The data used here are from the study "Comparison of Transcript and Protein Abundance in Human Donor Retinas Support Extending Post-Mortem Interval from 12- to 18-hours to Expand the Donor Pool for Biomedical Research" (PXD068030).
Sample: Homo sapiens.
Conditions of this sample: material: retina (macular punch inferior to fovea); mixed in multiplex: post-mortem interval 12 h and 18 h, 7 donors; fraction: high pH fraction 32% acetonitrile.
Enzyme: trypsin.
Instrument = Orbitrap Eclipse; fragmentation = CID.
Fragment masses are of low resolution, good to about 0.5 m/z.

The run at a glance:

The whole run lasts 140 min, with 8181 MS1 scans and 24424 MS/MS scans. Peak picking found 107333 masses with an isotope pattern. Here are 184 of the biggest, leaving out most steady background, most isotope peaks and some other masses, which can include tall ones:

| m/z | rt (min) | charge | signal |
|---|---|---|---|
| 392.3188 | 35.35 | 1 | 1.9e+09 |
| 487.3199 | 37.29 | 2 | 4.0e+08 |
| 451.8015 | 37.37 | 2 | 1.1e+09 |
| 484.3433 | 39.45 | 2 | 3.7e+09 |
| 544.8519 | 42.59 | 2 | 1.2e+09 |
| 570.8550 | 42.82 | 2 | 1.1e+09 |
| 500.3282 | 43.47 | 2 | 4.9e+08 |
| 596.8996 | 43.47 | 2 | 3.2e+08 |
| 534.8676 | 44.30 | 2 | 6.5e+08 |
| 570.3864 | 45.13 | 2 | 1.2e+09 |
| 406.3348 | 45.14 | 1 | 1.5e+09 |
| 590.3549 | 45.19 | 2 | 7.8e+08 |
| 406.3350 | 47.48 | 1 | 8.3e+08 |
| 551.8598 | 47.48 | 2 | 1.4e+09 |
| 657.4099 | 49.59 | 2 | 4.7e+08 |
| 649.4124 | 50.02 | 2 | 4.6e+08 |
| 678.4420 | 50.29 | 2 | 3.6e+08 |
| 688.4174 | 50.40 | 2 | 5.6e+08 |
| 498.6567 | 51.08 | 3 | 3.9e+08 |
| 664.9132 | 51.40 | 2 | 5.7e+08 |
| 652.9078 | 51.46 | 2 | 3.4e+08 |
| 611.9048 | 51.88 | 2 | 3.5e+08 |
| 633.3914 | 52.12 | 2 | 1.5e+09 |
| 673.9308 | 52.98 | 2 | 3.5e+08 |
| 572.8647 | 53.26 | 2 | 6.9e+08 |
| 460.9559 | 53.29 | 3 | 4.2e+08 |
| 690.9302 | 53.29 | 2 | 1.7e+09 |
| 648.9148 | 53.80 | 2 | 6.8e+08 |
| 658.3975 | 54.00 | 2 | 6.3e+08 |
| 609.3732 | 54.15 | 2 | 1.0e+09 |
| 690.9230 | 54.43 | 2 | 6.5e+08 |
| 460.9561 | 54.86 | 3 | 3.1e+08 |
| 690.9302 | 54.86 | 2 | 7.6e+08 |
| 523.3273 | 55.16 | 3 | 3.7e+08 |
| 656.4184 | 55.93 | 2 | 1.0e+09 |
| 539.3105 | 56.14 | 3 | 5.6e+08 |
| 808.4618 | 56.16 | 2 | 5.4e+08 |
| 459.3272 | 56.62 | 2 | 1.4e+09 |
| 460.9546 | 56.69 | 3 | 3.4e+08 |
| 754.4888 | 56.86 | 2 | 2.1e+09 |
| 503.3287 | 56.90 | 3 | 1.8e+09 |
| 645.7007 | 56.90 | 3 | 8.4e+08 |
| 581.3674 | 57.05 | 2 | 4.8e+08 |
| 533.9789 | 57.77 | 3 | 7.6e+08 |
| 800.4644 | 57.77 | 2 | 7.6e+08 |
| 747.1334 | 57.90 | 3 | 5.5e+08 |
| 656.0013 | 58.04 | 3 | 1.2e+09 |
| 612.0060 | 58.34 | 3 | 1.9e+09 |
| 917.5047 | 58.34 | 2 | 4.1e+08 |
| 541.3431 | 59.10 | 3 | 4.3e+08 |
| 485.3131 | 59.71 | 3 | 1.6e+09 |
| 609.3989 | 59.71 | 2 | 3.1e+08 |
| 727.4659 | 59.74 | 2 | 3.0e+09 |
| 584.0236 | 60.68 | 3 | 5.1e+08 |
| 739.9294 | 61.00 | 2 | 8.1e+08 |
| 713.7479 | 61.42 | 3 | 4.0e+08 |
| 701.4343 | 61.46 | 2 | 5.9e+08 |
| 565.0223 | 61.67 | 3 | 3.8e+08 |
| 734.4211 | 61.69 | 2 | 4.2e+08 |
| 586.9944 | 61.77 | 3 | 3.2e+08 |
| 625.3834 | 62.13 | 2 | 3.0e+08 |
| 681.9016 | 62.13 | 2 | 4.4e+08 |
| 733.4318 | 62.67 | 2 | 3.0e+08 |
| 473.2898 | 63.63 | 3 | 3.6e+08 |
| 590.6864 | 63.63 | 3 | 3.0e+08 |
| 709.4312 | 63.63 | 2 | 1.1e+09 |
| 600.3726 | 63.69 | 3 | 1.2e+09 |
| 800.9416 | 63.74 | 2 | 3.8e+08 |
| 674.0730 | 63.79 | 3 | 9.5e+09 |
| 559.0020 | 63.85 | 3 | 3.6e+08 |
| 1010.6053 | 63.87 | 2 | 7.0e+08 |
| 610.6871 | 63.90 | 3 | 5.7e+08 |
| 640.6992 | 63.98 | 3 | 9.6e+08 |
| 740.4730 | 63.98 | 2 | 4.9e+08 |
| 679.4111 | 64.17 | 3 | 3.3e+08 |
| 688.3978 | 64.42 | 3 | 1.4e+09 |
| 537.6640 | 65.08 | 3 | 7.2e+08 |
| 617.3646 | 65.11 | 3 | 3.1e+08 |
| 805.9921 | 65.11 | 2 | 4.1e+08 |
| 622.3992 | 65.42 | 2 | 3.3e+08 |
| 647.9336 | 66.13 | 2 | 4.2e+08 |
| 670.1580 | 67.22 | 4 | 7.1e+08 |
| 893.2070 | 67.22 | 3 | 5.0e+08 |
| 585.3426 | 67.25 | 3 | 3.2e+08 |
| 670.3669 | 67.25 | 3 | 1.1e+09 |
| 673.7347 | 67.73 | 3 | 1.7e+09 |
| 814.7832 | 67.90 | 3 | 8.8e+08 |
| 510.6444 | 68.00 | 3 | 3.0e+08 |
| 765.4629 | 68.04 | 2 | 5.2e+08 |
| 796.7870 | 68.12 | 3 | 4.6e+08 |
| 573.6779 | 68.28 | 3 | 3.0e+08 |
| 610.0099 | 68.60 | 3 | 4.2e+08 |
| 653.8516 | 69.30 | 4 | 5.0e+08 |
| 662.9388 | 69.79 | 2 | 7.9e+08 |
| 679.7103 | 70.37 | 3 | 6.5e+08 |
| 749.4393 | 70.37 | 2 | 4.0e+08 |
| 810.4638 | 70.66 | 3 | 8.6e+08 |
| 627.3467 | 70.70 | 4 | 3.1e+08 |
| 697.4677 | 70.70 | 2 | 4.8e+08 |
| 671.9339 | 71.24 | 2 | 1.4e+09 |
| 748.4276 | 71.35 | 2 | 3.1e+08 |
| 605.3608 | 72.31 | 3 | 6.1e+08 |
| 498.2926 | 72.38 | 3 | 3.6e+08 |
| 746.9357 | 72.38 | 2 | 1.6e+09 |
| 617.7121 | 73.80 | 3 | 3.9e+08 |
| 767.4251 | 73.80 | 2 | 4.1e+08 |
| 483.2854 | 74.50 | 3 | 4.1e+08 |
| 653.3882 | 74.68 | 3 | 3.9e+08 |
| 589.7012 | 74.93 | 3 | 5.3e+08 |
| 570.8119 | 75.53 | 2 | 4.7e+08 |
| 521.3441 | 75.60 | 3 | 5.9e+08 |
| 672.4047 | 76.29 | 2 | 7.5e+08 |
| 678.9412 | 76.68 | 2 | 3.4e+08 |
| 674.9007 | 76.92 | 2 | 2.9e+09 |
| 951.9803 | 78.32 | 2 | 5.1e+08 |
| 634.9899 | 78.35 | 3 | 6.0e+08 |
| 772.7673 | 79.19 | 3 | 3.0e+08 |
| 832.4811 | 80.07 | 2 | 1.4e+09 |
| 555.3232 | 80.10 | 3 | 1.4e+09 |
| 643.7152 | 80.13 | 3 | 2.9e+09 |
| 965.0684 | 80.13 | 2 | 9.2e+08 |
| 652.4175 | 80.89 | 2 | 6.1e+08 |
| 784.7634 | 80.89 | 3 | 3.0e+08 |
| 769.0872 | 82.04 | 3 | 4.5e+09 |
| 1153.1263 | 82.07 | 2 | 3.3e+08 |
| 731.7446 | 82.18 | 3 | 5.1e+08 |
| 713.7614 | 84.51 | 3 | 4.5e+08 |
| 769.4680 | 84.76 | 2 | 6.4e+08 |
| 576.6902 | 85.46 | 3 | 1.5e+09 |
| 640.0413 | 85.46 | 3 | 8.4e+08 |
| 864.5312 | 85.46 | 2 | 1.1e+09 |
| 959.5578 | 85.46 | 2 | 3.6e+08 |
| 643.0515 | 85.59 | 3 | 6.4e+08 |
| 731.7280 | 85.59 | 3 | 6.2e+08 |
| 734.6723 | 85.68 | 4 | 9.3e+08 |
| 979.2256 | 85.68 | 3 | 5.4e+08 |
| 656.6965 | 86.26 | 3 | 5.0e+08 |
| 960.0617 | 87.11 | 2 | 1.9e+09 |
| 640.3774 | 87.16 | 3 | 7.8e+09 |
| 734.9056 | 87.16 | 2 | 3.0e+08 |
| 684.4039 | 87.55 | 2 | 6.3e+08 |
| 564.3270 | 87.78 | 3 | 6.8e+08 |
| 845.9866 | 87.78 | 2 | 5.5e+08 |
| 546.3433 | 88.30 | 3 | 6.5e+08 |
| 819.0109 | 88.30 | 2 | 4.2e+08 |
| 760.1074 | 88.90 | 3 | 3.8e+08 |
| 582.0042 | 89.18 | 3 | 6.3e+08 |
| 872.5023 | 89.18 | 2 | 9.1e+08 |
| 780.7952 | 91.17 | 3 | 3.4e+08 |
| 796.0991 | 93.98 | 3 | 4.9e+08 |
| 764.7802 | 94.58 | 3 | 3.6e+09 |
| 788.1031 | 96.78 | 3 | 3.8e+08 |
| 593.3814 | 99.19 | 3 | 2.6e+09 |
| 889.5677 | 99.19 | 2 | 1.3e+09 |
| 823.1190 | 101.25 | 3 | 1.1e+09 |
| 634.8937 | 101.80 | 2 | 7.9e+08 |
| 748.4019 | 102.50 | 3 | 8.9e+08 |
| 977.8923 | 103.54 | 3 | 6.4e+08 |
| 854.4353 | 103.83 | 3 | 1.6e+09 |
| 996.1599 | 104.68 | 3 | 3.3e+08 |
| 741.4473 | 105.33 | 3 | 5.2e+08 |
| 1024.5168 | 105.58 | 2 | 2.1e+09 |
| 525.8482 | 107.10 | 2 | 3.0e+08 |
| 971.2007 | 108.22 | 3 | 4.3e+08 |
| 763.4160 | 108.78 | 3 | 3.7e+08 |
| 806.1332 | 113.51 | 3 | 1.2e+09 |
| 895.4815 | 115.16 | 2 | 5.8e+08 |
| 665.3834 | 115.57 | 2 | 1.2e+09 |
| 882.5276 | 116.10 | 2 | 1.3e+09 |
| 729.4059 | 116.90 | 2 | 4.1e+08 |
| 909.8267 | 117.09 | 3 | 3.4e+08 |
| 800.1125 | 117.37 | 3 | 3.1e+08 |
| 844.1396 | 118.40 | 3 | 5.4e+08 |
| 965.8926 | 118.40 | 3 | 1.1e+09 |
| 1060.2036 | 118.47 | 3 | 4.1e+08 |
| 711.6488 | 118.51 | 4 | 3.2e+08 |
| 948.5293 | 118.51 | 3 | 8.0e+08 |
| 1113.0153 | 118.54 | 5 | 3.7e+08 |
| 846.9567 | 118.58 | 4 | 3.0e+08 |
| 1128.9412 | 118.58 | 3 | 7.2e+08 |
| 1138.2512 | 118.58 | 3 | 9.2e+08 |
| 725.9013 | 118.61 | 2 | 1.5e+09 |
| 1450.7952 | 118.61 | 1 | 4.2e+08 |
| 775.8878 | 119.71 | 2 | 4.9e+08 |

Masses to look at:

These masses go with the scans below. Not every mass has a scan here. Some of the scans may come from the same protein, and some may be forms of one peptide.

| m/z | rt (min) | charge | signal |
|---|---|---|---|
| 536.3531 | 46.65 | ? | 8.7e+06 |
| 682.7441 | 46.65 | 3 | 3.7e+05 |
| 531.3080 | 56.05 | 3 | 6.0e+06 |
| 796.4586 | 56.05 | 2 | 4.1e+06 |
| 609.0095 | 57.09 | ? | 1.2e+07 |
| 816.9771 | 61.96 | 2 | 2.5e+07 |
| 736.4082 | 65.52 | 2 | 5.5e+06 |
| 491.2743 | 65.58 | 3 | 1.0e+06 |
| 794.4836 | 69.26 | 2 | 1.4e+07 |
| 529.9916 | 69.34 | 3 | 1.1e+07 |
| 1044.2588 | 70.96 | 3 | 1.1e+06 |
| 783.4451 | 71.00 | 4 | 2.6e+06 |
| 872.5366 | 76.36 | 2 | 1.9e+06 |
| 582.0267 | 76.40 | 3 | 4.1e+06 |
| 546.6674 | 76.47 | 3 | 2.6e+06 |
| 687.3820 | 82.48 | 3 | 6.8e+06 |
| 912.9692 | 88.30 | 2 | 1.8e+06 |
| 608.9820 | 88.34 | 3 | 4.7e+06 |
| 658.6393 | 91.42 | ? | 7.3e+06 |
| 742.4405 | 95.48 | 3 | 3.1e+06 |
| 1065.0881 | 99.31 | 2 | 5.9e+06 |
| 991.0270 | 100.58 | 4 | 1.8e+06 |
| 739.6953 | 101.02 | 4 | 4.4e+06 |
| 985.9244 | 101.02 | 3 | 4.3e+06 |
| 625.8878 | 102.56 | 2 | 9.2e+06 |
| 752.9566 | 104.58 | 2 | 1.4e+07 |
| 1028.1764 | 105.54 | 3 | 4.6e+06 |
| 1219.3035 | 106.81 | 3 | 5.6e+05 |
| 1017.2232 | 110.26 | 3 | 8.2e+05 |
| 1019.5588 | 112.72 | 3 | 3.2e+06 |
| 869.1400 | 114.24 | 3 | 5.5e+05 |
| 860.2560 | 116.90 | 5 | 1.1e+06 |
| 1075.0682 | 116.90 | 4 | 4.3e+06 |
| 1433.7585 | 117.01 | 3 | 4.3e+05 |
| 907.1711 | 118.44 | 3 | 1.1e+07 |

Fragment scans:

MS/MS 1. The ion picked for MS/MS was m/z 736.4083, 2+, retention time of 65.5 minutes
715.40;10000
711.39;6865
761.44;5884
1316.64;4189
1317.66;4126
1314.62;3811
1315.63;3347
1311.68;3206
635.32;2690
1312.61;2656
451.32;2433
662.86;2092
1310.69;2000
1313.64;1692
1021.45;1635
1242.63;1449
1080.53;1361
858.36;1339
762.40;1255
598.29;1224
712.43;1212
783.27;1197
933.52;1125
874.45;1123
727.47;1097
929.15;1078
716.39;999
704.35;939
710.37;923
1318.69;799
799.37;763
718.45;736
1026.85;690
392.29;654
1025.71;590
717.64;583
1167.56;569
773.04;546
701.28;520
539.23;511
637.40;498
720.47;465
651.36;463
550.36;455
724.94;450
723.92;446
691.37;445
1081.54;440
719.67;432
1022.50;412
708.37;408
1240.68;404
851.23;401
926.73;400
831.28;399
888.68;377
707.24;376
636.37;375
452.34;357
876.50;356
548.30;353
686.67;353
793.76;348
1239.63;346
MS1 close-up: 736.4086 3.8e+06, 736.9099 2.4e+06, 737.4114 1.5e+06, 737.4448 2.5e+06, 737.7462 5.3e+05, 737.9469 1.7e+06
Best match: (+304.21)-SFGDYFK(+304.21)
Posterior probability: 0.99
Source protein: Alanine--tRNA ligase, cytoplasmic (AARS1, P49588)
Peaks accounted for:
b1	392.29
y1	451.32
y1 isotope	452.34
b2	539.23
y2	598.29
b4	711.39
b4 isotope	712.43
parent-H2O²⁺	727.47
y3	761.44
y3 isotope	762.40
b5	874.45
y4	876.50
y5	933.52
b6	1021.45
b6 isotope	1022.50
y6	1080.53
y6 isotope	1081.54

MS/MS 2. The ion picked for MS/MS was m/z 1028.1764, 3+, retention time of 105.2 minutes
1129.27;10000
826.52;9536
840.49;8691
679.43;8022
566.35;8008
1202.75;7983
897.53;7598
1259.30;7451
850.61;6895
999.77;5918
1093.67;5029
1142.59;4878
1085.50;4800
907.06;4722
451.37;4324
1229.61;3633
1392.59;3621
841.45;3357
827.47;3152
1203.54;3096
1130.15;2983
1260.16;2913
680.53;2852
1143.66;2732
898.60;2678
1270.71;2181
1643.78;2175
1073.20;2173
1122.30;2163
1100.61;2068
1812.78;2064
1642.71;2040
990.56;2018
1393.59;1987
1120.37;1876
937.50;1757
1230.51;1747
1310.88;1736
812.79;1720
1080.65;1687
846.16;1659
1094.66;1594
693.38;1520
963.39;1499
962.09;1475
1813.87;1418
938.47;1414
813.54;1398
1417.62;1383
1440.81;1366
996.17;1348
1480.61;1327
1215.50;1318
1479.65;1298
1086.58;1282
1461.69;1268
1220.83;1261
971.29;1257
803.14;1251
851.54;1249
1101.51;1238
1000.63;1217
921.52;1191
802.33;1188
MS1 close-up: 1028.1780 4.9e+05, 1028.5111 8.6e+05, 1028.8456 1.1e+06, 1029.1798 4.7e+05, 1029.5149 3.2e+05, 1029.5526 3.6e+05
Best match: (+304.21)-DWSFPYEYSYGLQGGMAFLDK(+304.21)
Posterior probability: 0.99
Source protein: Atlastin-3 (ATL3, Q6DD88)
Peaks accounted for:
y1	451.37
y2	566.35
y3	679.43
y3 isotope	680.53
b3	693.38
y12²⁺	802.33
y4	826.52
y4 isotope	827.47
b4	840.49
b4 isotope	841.45
y13²⁺	846.16
b11²⁺	850.61
y5	897.53
y5 isotope	898.60
b12²⁺	907.06
b5	937.50
b13-H2O²⁺	962.09
b13²⁺	971.29
b14-H2O²⁺	990.56
b14²⁺	999.77
y7	1085.50
y7 isotope	1086.58
b16²⁺	1093.67
b6	1100.61
b6 isotope	1101.51
y17²⁺	1122.30
b17²⁺	1129.27
y8	1142.59
y8 isotope	1143.66
b18²⁺	1202.75
b7	1229.61
b7 isotope	1230.51
b19²⁺	1259.30
y9	1270.71
b8	1392.59
b8 isotope	1393.59
y11	1440.81
b9-H2O	1461.69
b9	1479.65
b9 isotope	1480.61
b10	1642.71
b10 isotope	1643.78
b12	1812.78
b12 isotope	1813.87

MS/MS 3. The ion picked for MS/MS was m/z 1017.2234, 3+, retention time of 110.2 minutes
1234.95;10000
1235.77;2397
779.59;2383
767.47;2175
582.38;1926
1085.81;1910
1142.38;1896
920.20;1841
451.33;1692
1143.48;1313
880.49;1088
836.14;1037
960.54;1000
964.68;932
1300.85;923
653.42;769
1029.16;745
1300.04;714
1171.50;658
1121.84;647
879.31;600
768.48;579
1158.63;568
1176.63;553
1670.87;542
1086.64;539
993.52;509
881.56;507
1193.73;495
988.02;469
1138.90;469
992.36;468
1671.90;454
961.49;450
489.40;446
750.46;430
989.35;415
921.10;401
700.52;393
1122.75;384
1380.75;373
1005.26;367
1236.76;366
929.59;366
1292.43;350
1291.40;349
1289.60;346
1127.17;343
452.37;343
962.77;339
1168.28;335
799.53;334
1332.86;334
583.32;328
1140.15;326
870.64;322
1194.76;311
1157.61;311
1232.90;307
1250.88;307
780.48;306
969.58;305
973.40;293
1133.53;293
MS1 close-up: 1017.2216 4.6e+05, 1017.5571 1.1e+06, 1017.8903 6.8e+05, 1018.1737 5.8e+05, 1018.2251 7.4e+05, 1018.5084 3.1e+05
Best match: (+304.21)-LAPAN(+0.98)GMPTGENVISVAELINAMK(+304.21)
Posterior probability: 0.85
Source protein: Mitochondrial proton/calcium exchanger protein (LETM1, O95202)
Peaks accounted for:
y1	451.33
y1 isotope	452.37
b2	489.40
y2	582.38
y2 isotope	583.32
y3	653.42
y4-NH3	750.46
y4	767.47
y4 isotope	768.48
b13²⁺	779.59
b14²⁺	836.14
y5	880.49
y5 isotope	881.56
b16-H2O²⁺	920.20
b7	960.54
b7 isotope	961.49
b17²⁺	964.68
b18²⁺	1029.16
b19²⁺	1085.81
b20²⁺	1142.38
b9	1158.63
y8-NH3	1176.63
y8	1193.73
y8 isotope	1194.76
y21²⁺	1232.90
b22²⁺	1234.95
b14	1670.87
b14 isotope	1671.90

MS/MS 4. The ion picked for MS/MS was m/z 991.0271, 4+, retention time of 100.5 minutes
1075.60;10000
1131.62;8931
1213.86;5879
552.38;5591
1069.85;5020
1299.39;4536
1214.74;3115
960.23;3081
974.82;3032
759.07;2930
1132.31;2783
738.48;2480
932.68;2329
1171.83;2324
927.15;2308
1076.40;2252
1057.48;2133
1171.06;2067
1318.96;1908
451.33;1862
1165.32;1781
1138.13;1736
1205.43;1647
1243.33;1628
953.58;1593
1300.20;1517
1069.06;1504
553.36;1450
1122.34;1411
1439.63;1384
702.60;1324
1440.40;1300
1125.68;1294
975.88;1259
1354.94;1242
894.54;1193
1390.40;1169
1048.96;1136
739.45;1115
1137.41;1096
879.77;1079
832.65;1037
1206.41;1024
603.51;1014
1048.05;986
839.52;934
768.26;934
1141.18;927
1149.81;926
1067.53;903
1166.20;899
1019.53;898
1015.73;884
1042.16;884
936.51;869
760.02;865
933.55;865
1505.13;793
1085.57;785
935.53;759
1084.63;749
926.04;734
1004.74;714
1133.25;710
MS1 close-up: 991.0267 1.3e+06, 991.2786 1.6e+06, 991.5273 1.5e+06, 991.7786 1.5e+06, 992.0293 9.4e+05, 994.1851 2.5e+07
Best match: (+304.21)-NAATEDLWESLEN(+0.98)ASGK(+304.21)PIAAVMNTWTK(+304.21)
Posterior probability: 0.70
Alternatives: (+304.21)-N(+0.98)AATEDLWESLENASGK(+304.21)PIAAVMNTWTK(+304.21) [0.05]
Positional isomers that this scan does not fully resolve.
Source protein: Puromycin-sensitive aminopeptidase (NPEPPS, P55786), if the peptide is right
Peaks accounted for, assuming the first:
y1	451.33
y2	552.38
y2 isotope	553.36
y3	738.48
y3 isotope	739.45
y4	839.52
y5-H2O	935.53
y5-NH3	936.51
y5	953.58
b15-H2O²⁺	960.23
b7	1019.53
y6-NH3	1067.53
y6	1084.63
y16²⁺	1149.81
b17²⁺	1213.86
b19²⁺	1318.96
b23²⁺	1505.13

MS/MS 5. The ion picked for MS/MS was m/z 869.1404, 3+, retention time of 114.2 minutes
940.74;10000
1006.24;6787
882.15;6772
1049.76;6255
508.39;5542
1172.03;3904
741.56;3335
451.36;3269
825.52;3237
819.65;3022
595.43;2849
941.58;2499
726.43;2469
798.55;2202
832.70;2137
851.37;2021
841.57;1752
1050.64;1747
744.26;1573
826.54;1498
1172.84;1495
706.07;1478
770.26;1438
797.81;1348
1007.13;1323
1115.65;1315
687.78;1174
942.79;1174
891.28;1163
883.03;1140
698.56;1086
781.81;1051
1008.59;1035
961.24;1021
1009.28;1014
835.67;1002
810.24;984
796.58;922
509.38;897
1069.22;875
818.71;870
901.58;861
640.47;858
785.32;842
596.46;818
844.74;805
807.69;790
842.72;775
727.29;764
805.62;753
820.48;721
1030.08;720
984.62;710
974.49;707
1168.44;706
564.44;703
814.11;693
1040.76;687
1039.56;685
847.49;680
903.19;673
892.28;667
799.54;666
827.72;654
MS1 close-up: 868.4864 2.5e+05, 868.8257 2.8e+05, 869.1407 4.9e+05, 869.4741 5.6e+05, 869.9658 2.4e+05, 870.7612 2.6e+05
Best match: (+304.21)-QYNSEILEEAISVVMSGK(+304.21)
Posterior probability: 0.90
Source protein: Ligand-dependent corepressor (LCOR, Q96JN0)
Peaks accounted for:
y1	451.36
y2	508.39
y2 isotope	509.38
y3	595.43
b9²⁺	706.07
y4	726.43
y4 isotope	727.29
b10²⁺	741.56
y5	825.52
y5 isotope	826.54
b12²⁺	841.57
b13-H2O²⁺	882.15
b13²⁺	891.28
b14²⁺	940.74
b15²⁺	1006.24
b6	1039.56
b16-H2O²⁺	1040.76
b16²⁺	1049.76
b17-H2O²⁺	1069.22

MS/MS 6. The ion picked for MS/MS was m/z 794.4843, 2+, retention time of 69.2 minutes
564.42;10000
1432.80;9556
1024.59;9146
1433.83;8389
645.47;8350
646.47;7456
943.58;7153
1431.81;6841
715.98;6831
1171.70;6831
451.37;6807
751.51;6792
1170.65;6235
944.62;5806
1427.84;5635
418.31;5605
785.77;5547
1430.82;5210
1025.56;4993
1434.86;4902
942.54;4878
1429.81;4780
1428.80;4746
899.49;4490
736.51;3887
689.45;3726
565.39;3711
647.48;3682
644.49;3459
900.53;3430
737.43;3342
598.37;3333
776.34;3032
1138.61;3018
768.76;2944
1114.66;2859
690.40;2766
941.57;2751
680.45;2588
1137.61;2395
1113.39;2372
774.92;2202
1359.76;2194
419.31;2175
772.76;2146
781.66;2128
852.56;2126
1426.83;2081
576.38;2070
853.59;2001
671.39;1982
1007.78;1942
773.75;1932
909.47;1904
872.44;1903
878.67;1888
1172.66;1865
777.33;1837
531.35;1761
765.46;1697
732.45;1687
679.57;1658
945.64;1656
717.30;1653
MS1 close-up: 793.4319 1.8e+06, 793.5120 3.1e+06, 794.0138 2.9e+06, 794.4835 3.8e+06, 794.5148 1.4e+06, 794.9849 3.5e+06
Best match: (+304.21)-IGTIYGDLK(+304.21)
Posterior probability: 0.99
Source protein: Alanine--tRNA ligase, cytoplasmic (AARS1, P49588)
Peaks accounted for:
b1	418.31
b1 isotope	419.31
y1	451.37
y2	564.42
y2 isotope	565.39
b3	576.38
b4-H2O	671.39
y3	679.57
b4	689.45
y4	736.51
parent-H2O²⁺	785.77
b5	852.56
y5	899.49
b6	909.47
b7	1024.59
b7 isotope	1025.56
b8	1137.61
y8	1170.65

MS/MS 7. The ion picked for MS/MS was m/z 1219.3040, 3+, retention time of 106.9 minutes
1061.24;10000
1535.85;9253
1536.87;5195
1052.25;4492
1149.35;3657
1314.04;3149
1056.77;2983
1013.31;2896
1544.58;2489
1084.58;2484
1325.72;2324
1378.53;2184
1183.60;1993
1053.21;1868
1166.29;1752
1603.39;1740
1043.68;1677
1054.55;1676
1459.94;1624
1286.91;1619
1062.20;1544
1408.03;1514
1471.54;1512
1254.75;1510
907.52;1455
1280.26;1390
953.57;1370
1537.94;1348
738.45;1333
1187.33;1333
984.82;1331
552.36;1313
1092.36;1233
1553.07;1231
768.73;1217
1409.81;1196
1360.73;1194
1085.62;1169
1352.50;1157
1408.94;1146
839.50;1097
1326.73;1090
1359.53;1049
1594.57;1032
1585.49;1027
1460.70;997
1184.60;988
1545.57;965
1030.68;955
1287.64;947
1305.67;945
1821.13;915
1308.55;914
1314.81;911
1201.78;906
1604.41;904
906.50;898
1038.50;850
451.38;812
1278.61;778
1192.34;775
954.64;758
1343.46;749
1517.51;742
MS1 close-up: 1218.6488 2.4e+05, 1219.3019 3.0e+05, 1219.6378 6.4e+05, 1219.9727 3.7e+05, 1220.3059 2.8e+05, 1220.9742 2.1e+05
Best match: NAATEDLWESLENASGK(+304.21)PIAAVMNTWTK(+304.21)
Posterior probability: 0.99
Source protein: Puromycin-sensitive aminopeptidase (NPEPPS, P55786)
Peaks accounted for:
y1	451.38
y2	552.36
y3	738.45
y11²⁺	768.73
y4	839.50
y5	953.57
y5 isotope	954.64
y12²⁺	984.82
b17-H2O²⁺	1052.25
y14²⁺	1056.77
b17²⁺	1061.24
y6	1084.58
y6 isotope	1085.62
y15²⁺	1092.36
y16²⁺	1149.35
b19²⁺	1166.29
y7	1183.60
y7 isotope	1184.60
b20²⁺	1201.78
y8	1254.75
b22-NH3²⁺	1278.61
b22²⁺	1286.91
y19²⁺	1314.04
y9	1325.72
y9 isotope	1326.73
b23-H2O²⁺	1343.46
b23²⁺	1352.50
b12	1359.53
y20²⁺	1378.53
b25²⁺	1459.94
y21²⁺	1471.54
y11	1535.85
y11 isotope	1536.87
b14 or b26-NH3²⁺	1544.58
b26²⁺	1553.07
y23²⁺	1585.49
b27²⁺	1603.39

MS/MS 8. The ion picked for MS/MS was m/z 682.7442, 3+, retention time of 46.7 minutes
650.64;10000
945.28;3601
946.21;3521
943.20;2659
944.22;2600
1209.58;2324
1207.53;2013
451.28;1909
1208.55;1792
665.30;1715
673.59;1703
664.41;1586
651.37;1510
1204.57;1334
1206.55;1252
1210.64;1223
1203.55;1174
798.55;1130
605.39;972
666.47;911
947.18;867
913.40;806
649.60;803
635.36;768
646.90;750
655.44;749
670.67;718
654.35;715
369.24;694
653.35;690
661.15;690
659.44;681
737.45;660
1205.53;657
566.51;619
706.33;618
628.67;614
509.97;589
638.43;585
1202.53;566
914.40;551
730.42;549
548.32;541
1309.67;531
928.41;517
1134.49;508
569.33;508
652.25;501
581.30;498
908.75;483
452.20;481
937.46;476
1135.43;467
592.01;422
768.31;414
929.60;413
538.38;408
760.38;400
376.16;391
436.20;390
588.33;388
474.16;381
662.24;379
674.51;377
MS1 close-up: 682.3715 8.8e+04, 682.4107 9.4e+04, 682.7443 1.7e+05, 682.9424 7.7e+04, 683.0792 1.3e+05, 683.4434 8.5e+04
Best match: (+304.21)-K(+304.21)PIAGGGGFSDK(+304.21)
Posterior probability: 0.90
Source protein: CD99 antigen-like protein 2 (CD99L2, Q8TCZ2)
Peaks accounted for:
y1	451.28
y1 isotope	452.20
b4²⁺	509.97
b5²⁺	538.38
y2-H2O	548.32
y2	566.51
y3-H2O	635.36
y3	653.35
y11²⁺	655.44
b1	737.45
b11²⁺	798.55
y11	1309.67

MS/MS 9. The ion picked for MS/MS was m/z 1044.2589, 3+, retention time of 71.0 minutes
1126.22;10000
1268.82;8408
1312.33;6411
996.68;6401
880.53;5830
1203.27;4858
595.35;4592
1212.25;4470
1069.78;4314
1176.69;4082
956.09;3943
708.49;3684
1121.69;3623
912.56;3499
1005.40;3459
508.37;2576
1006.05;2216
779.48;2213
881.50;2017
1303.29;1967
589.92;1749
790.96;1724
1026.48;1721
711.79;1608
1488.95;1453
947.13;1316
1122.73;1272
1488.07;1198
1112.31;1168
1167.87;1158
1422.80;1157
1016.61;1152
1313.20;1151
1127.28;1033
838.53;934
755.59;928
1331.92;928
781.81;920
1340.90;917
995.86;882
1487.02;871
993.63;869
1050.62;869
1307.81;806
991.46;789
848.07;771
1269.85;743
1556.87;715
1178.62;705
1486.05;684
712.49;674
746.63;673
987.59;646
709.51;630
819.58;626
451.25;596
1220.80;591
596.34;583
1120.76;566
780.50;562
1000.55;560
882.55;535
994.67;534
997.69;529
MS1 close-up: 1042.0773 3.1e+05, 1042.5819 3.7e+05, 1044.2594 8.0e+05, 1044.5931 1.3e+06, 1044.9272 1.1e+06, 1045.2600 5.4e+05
Best match: (+304.21)-TK(+304.21)PQDMISAGGESVAGITAISGK(+304.21)
Posterior probability: 0.99
Source protein: Calpastatin (CAST, P20810)
Peaks accounted for:
y1	451.25
y2	508.37
b5²⁺	589.92
y3	595.35
y3 isotope	596.34
y4	708.49
y4 isotope	709.51
b7²⁺	711.79
b8²⁺	755.59
y5	779.48
y5 isotope	780.50
b9²⁺	790.96
b10²⁺	819.58
b2	838.53
b11²⁺	848.07
y6	880.53
y6 isotope	881.50
b12²⁺	912.56
b13-H2O²⁺	947.13
b13²⁺	956.09
y7	993.63
y7 isotope	994.67
b14-H2O²⁺	996.68
b14²⁺	1005.40
y8	1050.62
b16²⁺	1069.78
y9	1121.69
y9 isotope	1122.73
b17²⁺	1126.22
b18-H2O²⁺	1167.87
b18²⁺	1176.69
b5	1178.62
b19-H2O²⁺	1203.27
b19²⁺	1212.25
y10	1220.80
b20²⁺	1268.82
b21-H2O²⁺	1303.29
y11	1307.81
b21²⁺	1312.33
b22-H2O²⁺	1331.92
b22²⁺	1340.90
b7	1422.80

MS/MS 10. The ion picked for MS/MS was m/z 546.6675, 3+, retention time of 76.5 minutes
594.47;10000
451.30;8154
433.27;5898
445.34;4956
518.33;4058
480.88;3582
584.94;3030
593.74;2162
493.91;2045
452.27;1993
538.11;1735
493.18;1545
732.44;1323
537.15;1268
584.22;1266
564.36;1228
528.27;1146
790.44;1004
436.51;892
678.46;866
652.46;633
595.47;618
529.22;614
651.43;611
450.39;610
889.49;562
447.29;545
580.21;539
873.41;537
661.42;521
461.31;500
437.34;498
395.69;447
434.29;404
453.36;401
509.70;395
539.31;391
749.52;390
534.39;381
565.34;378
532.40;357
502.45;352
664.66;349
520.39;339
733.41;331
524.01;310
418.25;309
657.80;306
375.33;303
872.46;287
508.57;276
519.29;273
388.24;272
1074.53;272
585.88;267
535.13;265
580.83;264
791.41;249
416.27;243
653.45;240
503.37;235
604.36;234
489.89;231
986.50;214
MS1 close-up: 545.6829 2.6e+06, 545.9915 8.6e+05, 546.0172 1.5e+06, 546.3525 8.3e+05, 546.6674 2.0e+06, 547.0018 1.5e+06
Best match: (+304.21)-GLEWVANIK(+304.21)
Posterior probability: 0.99
Source protein: Immunoglobulin heavy variable 3-7 (IGHV3-7, P01780)
Peaks accounted for:
y4²⁺	375.33
y1-H2O	433.27
b5-H2O²⁺	436.51
b5²⁺	445.34
a2	447.29
y1	451.30
y1 isotope	452.27
b6²⁺	480.88
b7²⁺	538.11
y2	564.36
y2 isotope	565.34
b8²⁺	594.47
b3	604.36
y3	678.46
y4-NH3	732.44
y4-NH3 isotope	733.41
y4	749.52
b4	790.44
b4 isotope	791.41
b5	889.49
b7	1074.53

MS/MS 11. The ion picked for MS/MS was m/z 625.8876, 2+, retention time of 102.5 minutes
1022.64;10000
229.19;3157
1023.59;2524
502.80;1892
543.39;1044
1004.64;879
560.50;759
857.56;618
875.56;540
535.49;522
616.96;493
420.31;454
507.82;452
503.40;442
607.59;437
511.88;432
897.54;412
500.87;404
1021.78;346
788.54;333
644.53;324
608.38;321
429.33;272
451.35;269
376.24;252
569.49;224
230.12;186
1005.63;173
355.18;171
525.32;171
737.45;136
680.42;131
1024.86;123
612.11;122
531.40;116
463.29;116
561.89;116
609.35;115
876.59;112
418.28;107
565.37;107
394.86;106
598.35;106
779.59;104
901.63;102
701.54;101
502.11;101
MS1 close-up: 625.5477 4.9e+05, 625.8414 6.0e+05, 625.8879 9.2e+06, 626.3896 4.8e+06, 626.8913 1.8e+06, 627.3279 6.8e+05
Best match: (+304.21)-ILIGSSFPL
Posterior probability: 0.99
Source protein: Protein-arginine deiminase type-2 (PADI2, Q9Y2J8)
Peaks accounted for:
y2	229.19
y3	376.24
a2	503.40
parent-H2O²⁺	616.96
b3	644.53
b4	701.54
b5	788.54
b6-H2O	857.56
b6	875.56
b6 isotope	876.59
b7-H2O	1004.64
b7-H2O isotope	1005.63
b7	1022.64
b7 isotope	1023.59

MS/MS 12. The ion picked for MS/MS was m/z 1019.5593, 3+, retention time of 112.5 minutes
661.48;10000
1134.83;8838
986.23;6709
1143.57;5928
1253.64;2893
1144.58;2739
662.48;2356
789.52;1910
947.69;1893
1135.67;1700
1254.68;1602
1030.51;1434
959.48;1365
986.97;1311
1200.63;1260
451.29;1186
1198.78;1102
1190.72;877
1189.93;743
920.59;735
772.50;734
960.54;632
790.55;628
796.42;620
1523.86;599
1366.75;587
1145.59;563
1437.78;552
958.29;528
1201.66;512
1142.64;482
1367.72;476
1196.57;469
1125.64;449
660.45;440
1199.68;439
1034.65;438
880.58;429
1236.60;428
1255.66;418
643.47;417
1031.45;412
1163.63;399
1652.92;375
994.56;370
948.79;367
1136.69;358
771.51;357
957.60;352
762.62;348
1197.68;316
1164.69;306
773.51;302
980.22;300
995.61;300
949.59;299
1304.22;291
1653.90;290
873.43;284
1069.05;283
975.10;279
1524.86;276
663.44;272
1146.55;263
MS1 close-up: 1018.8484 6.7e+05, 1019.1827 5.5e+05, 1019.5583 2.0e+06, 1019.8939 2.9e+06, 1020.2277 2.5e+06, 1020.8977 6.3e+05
Best match: (+304.21)-EAQYYAIGPLLEQLENMQPLK(+304.21)
Posterior probability: 0.99
Source protein: BTB/POZ domain-containing protein KCTD7 (KCTD7, Q96MP8)
Peaks accounted for:
y1	451.29
y3-H2O	643.47
y3	661.48
y3 isotope	662.48
b11²⁺	762.62
y4-H2O	771.51
y4-NH3	772.50
y4-NH3 isotope	773.51
y4	789.52
y4 isotope	790.55
b4	796.42
y12²⁺	880.58
y5	920.59
b14²⁺	947.69
y14²⁺	957.60
b5	959.48
b5 isotope	960.54
b6	1030.51
b6 isotope	1031.45
y6	1034.65
b16²⁺	1069.05
b17²⁺	1134.83
b7	1143.57
b7 isotope	1144.58
y7	1163.63
y7 isotope	1164.69
b18²⁺	1198.78
b8	1200.63
b8 isotope	1201.66
b11	1523.86
b11 isotope	1524.86
b12	1652.92
b12 isotope	1653.90

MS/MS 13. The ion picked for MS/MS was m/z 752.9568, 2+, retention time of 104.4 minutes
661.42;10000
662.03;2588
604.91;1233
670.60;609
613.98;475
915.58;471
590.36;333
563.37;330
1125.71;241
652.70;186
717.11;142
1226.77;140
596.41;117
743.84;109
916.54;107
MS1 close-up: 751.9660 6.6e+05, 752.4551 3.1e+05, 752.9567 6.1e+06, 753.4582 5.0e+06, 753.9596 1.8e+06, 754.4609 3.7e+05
Best match: (+304.21)-LVINGNPITIF
Posterior probability: 0.90
Source protein: Glyceraldehyde-3-phosphate dehydrogenase (GAPDH, P04406)
Peaks accounted for:
y5	590.36
b6	915.58
b6 isotope	916.54
b8	1125.71
b9	1226.77

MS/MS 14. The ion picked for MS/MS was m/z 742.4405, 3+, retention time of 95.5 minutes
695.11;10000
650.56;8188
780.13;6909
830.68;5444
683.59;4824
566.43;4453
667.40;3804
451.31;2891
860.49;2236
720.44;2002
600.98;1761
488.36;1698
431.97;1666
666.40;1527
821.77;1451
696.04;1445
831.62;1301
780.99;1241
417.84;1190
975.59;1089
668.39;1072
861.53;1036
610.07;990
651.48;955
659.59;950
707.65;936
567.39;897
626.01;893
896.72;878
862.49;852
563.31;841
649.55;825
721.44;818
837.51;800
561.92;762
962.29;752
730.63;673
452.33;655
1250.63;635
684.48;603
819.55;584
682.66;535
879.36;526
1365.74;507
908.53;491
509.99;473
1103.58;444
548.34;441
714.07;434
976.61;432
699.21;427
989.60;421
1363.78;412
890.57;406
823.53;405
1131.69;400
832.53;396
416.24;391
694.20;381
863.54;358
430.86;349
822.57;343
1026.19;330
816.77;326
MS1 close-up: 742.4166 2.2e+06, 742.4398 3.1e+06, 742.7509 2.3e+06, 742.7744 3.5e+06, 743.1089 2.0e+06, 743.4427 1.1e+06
Best match: (+304.21)-QLPFIDISVAVATDK(+304.21)
Posterior probability: 0.99
Source protein: Pyruvate dehydrogenase protein X component, mitochondrial (PDHX, O00330)
Peaks accounted for:
y1	451.31
y1 isotope	452.33
y2 or b7²⁺	566.43
b8-H2O²⁺	600.98
b8²⁺	610.07
b9-H2O²⁺	650.56
b9²⁺	659.59
y3	667.40
y3 isotope	668.39
b10²⁺	695.11
y4-H2O	720.44
y4-H2O isotope	721.44
b12²⁺	780.13
y5-H2O	819.55
b13-H2O²⁺	821.77
b13²⁺	830.68
y5	837.51
y6-H2O	890.57
y6	908.53
y7-H2O	989.60
b7	1131.69

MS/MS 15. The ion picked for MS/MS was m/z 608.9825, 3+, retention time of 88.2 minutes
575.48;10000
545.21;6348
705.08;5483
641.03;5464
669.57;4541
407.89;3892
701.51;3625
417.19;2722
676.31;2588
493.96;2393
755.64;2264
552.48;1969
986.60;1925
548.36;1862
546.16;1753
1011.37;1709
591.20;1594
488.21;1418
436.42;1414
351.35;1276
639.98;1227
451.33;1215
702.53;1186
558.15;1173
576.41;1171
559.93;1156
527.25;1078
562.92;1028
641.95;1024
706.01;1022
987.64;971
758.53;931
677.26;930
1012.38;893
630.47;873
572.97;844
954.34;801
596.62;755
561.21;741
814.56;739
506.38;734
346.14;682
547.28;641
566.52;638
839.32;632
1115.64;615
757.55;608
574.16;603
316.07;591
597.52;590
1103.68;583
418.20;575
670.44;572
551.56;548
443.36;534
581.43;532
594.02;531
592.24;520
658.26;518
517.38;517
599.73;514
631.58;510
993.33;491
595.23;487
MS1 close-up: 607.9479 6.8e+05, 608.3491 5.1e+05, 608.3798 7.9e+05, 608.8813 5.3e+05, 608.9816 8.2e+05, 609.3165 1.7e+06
Best match: (+304.21)-VILALGDYMGATC(+57.02)H
Posterior probability: 0.99
Source protein: Eukaryotic initiation factor 4A-II (EIF4A2, Q14240)
Peaks accounted for:
y2	316.07
b5²⁺	407.89
y3	417.19
y3 isotope	418.20
b6²⁺	436.42
y4	488.21
b7²⁺	493.96
y9²⁺	506.38
b2	517.38
y5-H2O	527.25
y5	545.21
y5 isotope	546.16
y10²⁺	562.92
b8-H2O²⁺	566.52
b8²⁺	575.48
b3	630.47
b9²⁺	641.03
y6-H2O	658.26
b10²⁺	669.57
y6	676.31
y6 isotope	677.26
b4	701.51
b4 isotope	702.53
b11²⁺	705.08
b12²⁺	755.64
b5	814.56
y7	839.32
y8	954.34
b7	986.60
b7 isotope	987.64
y9-H2O	993.33
y9	1011.37
y9 isotope	1012.38

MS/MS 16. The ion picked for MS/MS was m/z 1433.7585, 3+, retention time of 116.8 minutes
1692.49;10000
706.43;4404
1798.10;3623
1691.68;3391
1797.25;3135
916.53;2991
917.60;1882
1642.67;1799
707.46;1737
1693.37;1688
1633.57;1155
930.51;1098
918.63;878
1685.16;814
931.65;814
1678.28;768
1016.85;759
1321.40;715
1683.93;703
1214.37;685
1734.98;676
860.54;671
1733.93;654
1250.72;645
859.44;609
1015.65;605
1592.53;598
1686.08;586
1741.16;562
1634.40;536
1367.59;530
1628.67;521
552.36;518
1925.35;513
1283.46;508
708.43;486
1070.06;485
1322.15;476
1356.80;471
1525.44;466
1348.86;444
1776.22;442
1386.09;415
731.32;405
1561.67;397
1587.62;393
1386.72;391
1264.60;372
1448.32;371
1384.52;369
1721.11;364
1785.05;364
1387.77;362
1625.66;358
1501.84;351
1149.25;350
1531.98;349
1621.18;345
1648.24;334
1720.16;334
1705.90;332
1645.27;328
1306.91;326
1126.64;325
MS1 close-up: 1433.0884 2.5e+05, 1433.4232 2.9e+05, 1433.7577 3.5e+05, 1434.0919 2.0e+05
Best match: (+304.21)-AQQVQAPVELYSDWLTVGHVDEFMSFVPIPGTK(+304.21) with an M+2 precursor
Posterior probability: 0.90
Source protein: Protein-arginine deiminase type-2 (PADI2, Q9Y2J8)
Peaks accounted for:
y2	552.36
y4	706.43
y4 isotope	707.46
b4	731.32
b5	859.44
y6	916.53
y6 isotope	917.60
b6	930.51
b6 isotope	931.65
y7	1015.65
b8	1126.64
b21²⁺	1321.40
b26-NH3²⁺	1633.57
b27²⁺	1691.68
a13	1705.90
b13	1733.93
b13 isotope	1734.98

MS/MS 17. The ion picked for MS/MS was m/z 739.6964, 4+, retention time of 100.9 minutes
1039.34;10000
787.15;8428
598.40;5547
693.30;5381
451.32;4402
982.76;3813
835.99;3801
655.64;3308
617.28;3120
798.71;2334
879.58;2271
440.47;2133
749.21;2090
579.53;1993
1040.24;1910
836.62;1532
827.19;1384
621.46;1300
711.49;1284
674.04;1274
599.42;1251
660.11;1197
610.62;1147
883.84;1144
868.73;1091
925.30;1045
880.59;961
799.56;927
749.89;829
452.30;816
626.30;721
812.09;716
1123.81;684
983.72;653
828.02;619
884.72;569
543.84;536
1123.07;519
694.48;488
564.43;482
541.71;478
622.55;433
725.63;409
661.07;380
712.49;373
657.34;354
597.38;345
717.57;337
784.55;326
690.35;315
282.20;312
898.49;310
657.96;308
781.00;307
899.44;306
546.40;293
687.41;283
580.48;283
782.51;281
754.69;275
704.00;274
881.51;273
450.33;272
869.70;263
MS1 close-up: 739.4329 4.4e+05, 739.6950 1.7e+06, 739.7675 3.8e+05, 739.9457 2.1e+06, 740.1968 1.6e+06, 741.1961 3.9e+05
Best match: (+304.21)-K(+304.21)ELGLTEQDIIDLPALFK(+304.21)
Posterior probability: 0.99
Source protein: Protein-arginine deiminase type-2 (PADI2, Q9Y2J8)
Peaks accounted for:
y5²⁺	440.47
y1	451.32
y1 isotope	452.30
y2	598.40
y2 isotope	599.42
y3	711.49
y3 isotope	712.49
y4	782.51
b9²⁺	812.09
b10²⁺	868.73
y5	879.58
y5 isotope	880.59
b11²⁺	925.30
b12²⁺	982.76
b13²⁺	1039.34
b15²⁺	1123.07

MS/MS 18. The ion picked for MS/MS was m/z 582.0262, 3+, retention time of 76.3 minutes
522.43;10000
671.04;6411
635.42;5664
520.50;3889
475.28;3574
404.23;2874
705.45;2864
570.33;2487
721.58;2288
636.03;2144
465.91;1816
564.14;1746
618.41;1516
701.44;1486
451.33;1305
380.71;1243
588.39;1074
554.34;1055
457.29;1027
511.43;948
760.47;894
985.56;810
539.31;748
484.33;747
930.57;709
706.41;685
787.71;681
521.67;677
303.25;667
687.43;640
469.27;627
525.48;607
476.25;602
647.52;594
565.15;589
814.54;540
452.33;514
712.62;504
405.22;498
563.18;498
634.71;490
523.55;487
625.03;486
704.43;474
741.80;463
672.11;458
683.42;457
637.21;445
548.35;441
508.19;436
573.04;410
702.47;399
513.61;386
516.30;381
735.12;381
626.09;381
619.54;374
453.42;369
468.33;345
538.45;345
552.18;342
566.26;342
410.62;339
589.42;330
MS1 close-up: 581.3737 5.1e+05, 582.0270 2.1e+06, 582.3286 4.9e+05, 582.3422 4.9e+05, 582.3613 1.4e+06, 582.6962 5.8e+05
Best match: (+304.21)-VTISPQLLLATQR
Posterior probability: 0.99
Source protein: Metal transporter CNNM3 (CNNM3, Q8NE01)
Peaks accounted for:
y2	303.25
y3	404.23
y3 isotope	405.22
b6²⁺	465.91
y4	475.28
y4 isotope	476.25
y9-H2O²⁺	511.43
y9²⁺	520.50
b7²⁺	522.43
y10²⁺	564.14
y5-H2O or b8-H2O²⁺	570.33
y5	588.39
y5 isotope	589.42
b3	618.41
b3 isotope	619.54
b9²⁺	635.42
y12²⁺ or b10²⁺	671.04
b4-H2O	687.43
y6	701.44
y6 isotope	702.47
b4	705.45
b4 isotope	706.41
b11²⁺	721.58
y7	814.54
b6	930.57

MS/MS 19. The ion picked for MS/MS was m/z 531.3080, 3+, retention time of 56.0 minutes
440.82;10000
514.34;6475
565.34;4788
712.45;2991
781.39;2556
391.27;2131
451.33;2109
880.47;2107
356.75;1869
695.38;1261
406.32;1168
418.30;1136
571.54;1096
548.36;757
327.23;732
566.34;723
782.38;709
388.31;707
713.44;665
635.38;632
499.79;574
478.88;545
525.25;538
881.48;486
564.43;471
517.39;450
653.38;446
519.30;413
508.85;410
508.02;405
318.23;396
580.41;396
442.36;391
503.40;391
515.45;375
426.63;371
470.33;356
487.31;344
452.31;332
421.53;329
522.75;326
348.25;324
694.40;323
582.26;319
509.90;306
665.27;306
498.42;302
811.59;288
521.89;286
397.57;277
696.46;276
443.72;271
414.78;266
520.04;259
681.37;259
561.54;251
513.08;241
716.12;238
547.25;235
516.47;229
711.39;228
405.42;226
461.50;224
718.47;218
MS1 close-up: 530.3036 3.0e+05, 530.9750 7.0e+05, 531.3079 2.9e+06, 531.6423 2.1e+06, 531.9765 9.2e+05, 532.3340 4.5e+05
Best match: (+304.21)-NYAQVFNK(+304.21)
Posterior probability: 0.99
Source protein: eIF5-mimic protein 1 (BZW2, Q9Y6E2)
Peaks accounted for:
y3²⁺	356.75
a1 or b4²⁺	391.27
y4²⁺	406.32
b5²⁺	440.82
y1	451.33
y1 isotope	452.31
b6²⁺	514.34
y2	565.34
y2 isotope	566.34
b7²⁺	571.54
b2	582.26
b3-H2O	635.38
b3	653.38
y3-NH3	695.38
y3-NH3 isotope	696.46
y3	712.45
y3 isotope	713.44
b4	781.39
b4 isotope	782.38
b5	880.47
b5 isotope	881.48

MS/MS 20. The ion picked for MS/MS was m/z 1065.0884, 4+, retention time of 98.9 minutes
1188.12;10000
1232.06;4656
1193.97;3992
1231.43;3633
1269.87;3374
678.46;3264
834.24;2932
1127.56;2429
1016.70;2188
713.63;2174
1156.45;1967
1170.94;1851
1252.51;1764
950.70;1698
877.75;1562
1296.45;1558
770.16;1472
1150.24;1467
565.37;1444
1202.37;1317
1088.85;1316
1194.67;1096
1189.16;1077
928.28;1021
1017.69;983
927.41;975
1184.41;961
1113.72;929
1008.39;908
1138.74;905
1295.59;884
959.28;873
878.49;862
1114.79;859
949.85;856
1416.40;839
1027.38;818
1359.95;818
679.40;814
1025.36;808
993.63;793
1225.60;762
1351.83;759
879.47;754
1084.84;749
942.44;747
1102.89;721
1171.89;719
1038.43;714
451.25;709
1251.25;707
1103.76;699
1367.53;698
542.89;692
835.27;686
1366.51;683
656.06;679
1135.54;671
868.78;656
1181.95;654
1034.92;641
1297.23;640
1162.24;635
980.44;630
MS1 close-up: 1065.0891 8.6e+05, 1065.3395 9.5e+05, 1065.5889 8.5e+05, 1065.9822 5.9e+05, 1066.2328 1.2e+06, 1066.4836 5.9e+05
Best match: (+304.21)-IYPHGLVLLDLQSYDGDAQGK(+304.21)EEIDSILNK(+304.21) with an M+1 precursor
Posterior probability: 0.98
Source protein: Spermine synthase (SMS, P52788)
Peaks accounted for:
y1	451.25
b7²⁺	542.89
y2	565.37
b9²⁺	656.06
y3 or b3	678.46
b10²⁺	713.63
b11²⁺	770.16
b12²⁺	834.24
b13²⁺	877.75
y5	878.49
b14²⁺	959.28
y6	993.63
b15²⁺	1016.70
y13²⁺	1027.38
b24³⁺ or y7-H2O	1088.85
b17²⁺	1102.89
y16²⁺	1170.94
y27³⁺ or b27³⁺	1193.97
b19²⁺	1202.37
y17²⁺	1252.51
y18²⁺	1295.59
y19²⁺	1359.95
y20²⁺	1416.40

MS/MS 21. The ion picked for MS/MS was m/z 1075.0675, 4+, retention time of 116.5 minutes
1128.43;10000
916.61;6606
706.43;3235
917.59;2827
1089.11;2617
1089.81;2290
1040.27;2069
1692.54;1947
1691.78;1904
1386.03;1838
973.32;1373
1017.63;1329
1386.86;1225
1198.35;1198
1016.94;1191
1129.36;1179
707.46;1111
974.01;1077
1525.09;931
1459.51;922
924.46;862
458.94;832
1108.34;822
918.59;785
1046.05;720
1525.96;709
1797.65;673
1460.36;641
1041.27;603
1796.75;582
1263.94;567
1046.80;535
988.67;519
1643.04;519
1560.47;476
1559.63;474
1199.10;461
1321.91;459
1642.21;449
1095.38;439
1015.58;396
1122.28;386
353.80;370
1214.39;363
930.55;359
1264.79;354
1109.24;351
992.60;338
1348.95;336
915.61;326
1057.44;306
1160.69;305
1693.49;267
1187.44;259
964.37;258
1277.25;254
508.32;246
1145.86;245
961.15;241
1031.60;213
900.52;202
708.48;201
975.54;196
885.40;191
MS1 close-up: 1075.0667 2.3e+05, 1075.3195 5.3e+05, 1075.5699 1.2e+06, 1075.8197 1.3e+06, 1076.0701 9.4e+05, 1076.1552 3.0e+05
Best match: (+304.21)-AQQVQAPVELYSDWLTVGHVDEFMSFVPIPGTK(+304.21)
Posterior probability: 0.90
Source protein: Protein-arginine deiminase type-2 (PADI2, Q9Y2J8)
Peaks accounted for:
y4²⁺	353.80
y6²⁺	458.94
y7²⁺	508.32
y4	706.43
y4 isotope	707.46
y6	916.61
y6 isotope	917.59
b6	930.55
y7	1015.58
b17-H2O²⁺	1108.34
b19²⁺	1214.39
b20²⁺	1263.94
b22²⁺	1386.03
b23²⁺	1459.51
b24²⁺	1525.09
b27²⁺	1691.78
b29²⁺	1796.75

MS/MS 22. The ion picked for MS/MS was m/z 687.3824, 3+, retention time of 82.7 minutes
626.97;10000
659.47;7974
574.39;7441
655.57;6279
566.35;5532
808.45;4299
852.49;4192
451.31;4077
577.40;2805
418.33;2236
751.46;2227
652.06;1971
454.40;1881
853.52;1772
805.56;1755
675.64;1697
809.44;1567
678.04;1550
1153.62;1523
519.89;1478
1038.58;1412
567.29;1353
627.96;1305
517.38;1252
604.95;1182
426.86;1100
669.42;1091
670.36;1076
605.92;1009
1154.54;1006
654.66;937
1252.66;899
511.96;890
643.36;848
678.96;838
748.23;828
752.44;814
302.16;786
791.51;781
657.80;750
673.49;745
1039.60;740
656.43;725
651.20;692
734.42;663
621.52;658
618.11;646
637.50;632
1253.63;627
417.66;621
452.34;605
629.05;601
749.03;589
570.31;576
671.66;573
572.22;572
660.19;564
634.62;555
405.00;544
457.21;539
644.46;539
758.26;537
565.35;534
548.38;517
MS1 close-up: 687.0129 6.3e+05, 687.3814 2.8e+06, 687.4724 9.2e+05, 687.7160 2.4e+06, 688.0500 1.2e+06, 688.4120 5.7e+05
Best match: (+304.21)-ISFTVWDVGGQDK(+304.21)
Posterior probability: 0.99
Source protein: ADP-ribosylation factor 1 (ARF1, P84077) (or a close relative)
Peaks accounted for:
b1	418.33
b5²⁺	426.86
y1	451.31
y1 isotope	452.34
y6²⁺	454.40
y7²⁺	511.96
b6²⁺	519.89
y2-H2O	548.38
y2	566.35
y2 isotope	567.29
b7²⁺	577.40
y8²⁺	604.95
b8²⁺	626.97
y9²⁺	654.66
b9²⁺	655.57
y4-NH3	734.42
b11²⁺	748.23
y4	751.46
y4 isotope	752.44
y5-NH3	791.51
b12²⁺	805.56
y5	808.45
y5 isotope	809.44
b5	852.49
b5 isotope	853.52
b6	1038.58
b6 isotope	1039.60
b7	1153.62
b7 isotope	1154.54
b8	1252.66
b8 isotope	1253.63

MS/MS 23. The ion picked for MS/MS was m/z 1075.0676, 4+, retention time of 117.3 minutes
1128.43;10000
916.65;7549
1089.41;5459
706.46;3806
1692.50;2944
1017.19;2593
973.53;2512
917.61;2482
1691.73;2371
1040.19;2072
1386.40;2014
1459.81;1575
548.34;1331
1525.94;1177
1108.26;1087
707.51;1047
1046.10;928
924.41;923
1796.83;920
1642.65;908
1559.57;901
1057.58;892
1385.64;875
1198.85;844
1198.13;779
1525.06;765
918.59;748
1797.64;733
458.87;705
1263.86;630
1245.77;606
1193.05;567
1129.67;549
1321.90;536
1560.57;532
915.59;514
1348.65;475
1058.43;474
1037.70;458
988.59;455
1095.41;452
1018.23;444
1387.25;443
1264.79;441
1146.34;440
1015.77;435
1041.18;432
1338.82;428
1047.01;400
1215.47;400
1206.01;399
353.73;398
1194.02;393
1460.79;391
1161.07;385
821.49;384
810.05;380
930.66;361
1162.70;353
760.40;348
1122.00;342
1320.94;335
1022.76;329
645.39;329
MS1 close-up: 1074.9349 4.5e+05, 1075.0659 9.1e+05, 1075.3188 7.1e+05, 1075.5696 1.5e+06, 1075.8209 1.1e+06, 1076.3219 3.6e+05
Same precursor as scan 21. The peaks in common include scan 21's b24²⁺, b27²⁺, b29²⁺, y4, y4²⁺, y6, y6²⁺ and y7.
Best match: (+304.21)-AQQVQAPVELYSDWLTVGHVDEFMSFVPIPGTK(+304.21)
Posterior probability: 0.90
Source protein: Protein-arginine deiminase type-2 (PADI2, Q9Y2J8)
Peaks accounted for:
y4²⁺	353.73
y6²⁺	458.87
y4	706.46
y4 isotope	707.51
y6	916.65
y6 isotope	917.61
b6	930.66
y7	1015.77
b15²⁺	1017.19
b17-H2O²⁺	1108.26
y8	1162.70
b20²⁺	1263.86
b22²⁺	1385.64
b24²⁺	1525.06
b25-H2O²⁺	1559.57
b27²⁺	1691.73
b29²⁺	1796.83

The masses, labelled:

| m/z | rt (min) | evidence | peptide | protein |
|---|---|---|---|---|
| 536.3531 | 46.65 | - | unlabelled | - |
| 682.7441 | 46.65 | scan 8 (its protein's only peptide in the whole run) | (+304.21)-K(+304.21)PIAGGGGFSDK(+304.21) | CD99L2 (rests on one peptide) |
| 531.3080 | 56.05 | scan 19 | (+304.21)-NYAQVFNK(+304.21) | BZW2 |
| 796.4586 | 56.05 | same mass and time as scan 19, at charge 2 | (+304.21)-NYAQVFNK(+304.21) | BZW2 |
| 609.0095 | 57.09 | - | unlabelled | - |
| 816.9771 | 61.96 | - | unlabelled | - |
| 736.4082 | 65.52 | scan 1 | (+304.21)-SFGDYFK(+304.21) | AARS1 |
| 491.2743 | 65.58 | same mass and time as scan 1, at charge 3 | (+304.21)-SFGDYFK(+304.21) | AARS1 |
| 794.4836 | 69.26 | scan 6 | (+304.21)-IGTIYGDLK(+304.21) | AARS1 |
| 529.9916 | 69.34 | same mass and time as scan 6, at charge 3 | (+304.21)-IGTIYGDLK(+304.21) | AARS1 |
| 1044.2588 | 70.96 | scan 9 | (+304.21)-TK(+304.21)PQDMISAGGESVAGITAISGK(+304.21) | CAST |
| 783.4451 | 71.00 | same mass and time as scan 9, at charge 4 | (+304.21)-TK(+304.21)PQDMISAGGESVAGITAISGK(+304.21) | CAST |
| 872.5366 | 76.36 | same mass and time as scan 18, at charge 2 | (+304.21)-VTISPQLLLATQR | CNNM3 |
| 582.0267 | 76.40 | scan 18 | (+304.21)-VTISPQLLLATQR | CNNM3 |
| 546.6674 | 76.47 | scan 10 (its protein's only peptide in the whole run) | (+304.21)-GLEWVANIK(+304.21) | IGHV3-7 (rests on one peptide) |
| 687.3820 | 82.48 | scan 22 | (+304.21)-ISFTVWDVGGQDK(+304.21) | ARF1 (or a close relative) |
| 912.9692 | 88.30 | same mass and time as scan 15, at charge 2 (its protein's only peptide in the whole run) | (+304.21)-VILALGDYMGATC(+57.02)H | EIF4A2 (rests on one peptide) |
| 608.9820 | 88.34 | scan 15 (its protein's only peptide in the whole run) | (+304.21)-VILALGDYMGATC(+57.02)H | EIF4A2 (rests on one peptide) |
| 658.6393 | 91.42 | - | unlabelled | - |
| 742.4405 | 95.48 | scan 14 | (+304.21)-QLPFIDISVAVATDK(+304.21) | PDHX |
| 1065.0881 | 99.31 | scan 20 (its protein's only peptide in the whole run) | (+304.21)-IYPHGLVLLDLQSYDGDAQGK(+304.21)EEIDSILNK(+304.21) with an M+1 precursor | SMS (rests on one peptide) |
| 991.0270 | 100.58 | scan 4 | (+304.21)-NAATEDLWESLEN(+0.98)ASGK(+304.21)PIAAVMNTWTK(+304.21) (uncertain) | NPEPPS, if the peptide is right |
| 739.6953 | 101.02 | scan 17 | (+304.21)-K(+304.21)ELGLTEQDIIDLPALFK(+304.21) | PADI2 |
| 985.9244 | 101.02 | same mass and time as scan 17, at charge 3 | (+304.21)-K(+304.21)ELGLTEQDIIDLPALFK(+304.21) | PADI2 |
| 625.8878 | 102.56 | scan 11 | (+304.21)-ILIGSSFPL | PADI2 |
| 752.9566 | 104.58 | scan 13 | (+304.21)-LVINGNPITIF | GAPDH |
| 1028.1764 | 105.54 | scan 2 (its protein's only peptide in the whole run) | (+304.21)-DWSFPYEYSYGLQGGMAFLDK(+304.21) | ATL3 (rests on one peptide) |
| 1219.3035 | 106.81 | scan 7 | NAATEDLWESLENASGK(+304.21)PIAAVMNTWTK(+304.21) | NPEPPS |
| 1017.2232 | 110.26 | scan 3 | (+304.21)-LAPAN(+0.98)GMPTGENVISVAELINAMK(+304.21) | LETM1 |
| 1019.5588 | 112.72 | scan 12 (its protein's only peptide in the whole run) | (+304.21)-EAQYYAIGPLLEQLENMQPLK(+304.21) | KCTD7 (rests on one peptide) |
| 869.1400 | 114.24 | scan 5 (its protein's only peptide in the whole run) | (+304.21)-QYNSEILEEAISVVMSGK(+304.21) | LCOR (rests on one peptide) |
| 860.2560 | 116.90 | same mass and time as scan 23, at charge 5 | (+304.21)-AQQVQAPVELYSDWLTVGHVDEFMSFVPIPGTK(+304.21) | PADI2 |
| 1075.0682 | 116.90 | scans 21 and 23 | (+304.21)-AQQVQAPVELYSDWLTVGHVDEFMSFVPIPGTK(+304.21) | PADI2 |
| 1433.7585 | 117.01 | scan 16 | (+304.21)-AQQVQAPVELYSDWLTVGHVDEFMSFVPIPGTK(+304.21) with an M+2 precursor | PADI2 |
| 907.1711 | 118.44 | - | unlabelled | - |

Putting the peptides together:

- Scans 1 and 6: 2 peptides of Alanine--tRNA ligase, cytoplasmic (AARS1, P49588). These scans cover residues 105-111 and 576-584 of its 968 residues.
- Scans 11, 16, 17, 21 and 23: 3 peptides of Protein-arginine deiminase type-2 (PADI2, Q9Y2J8). These scans cover residues 429-437, 453-485 and 557-574 of its 665 residues.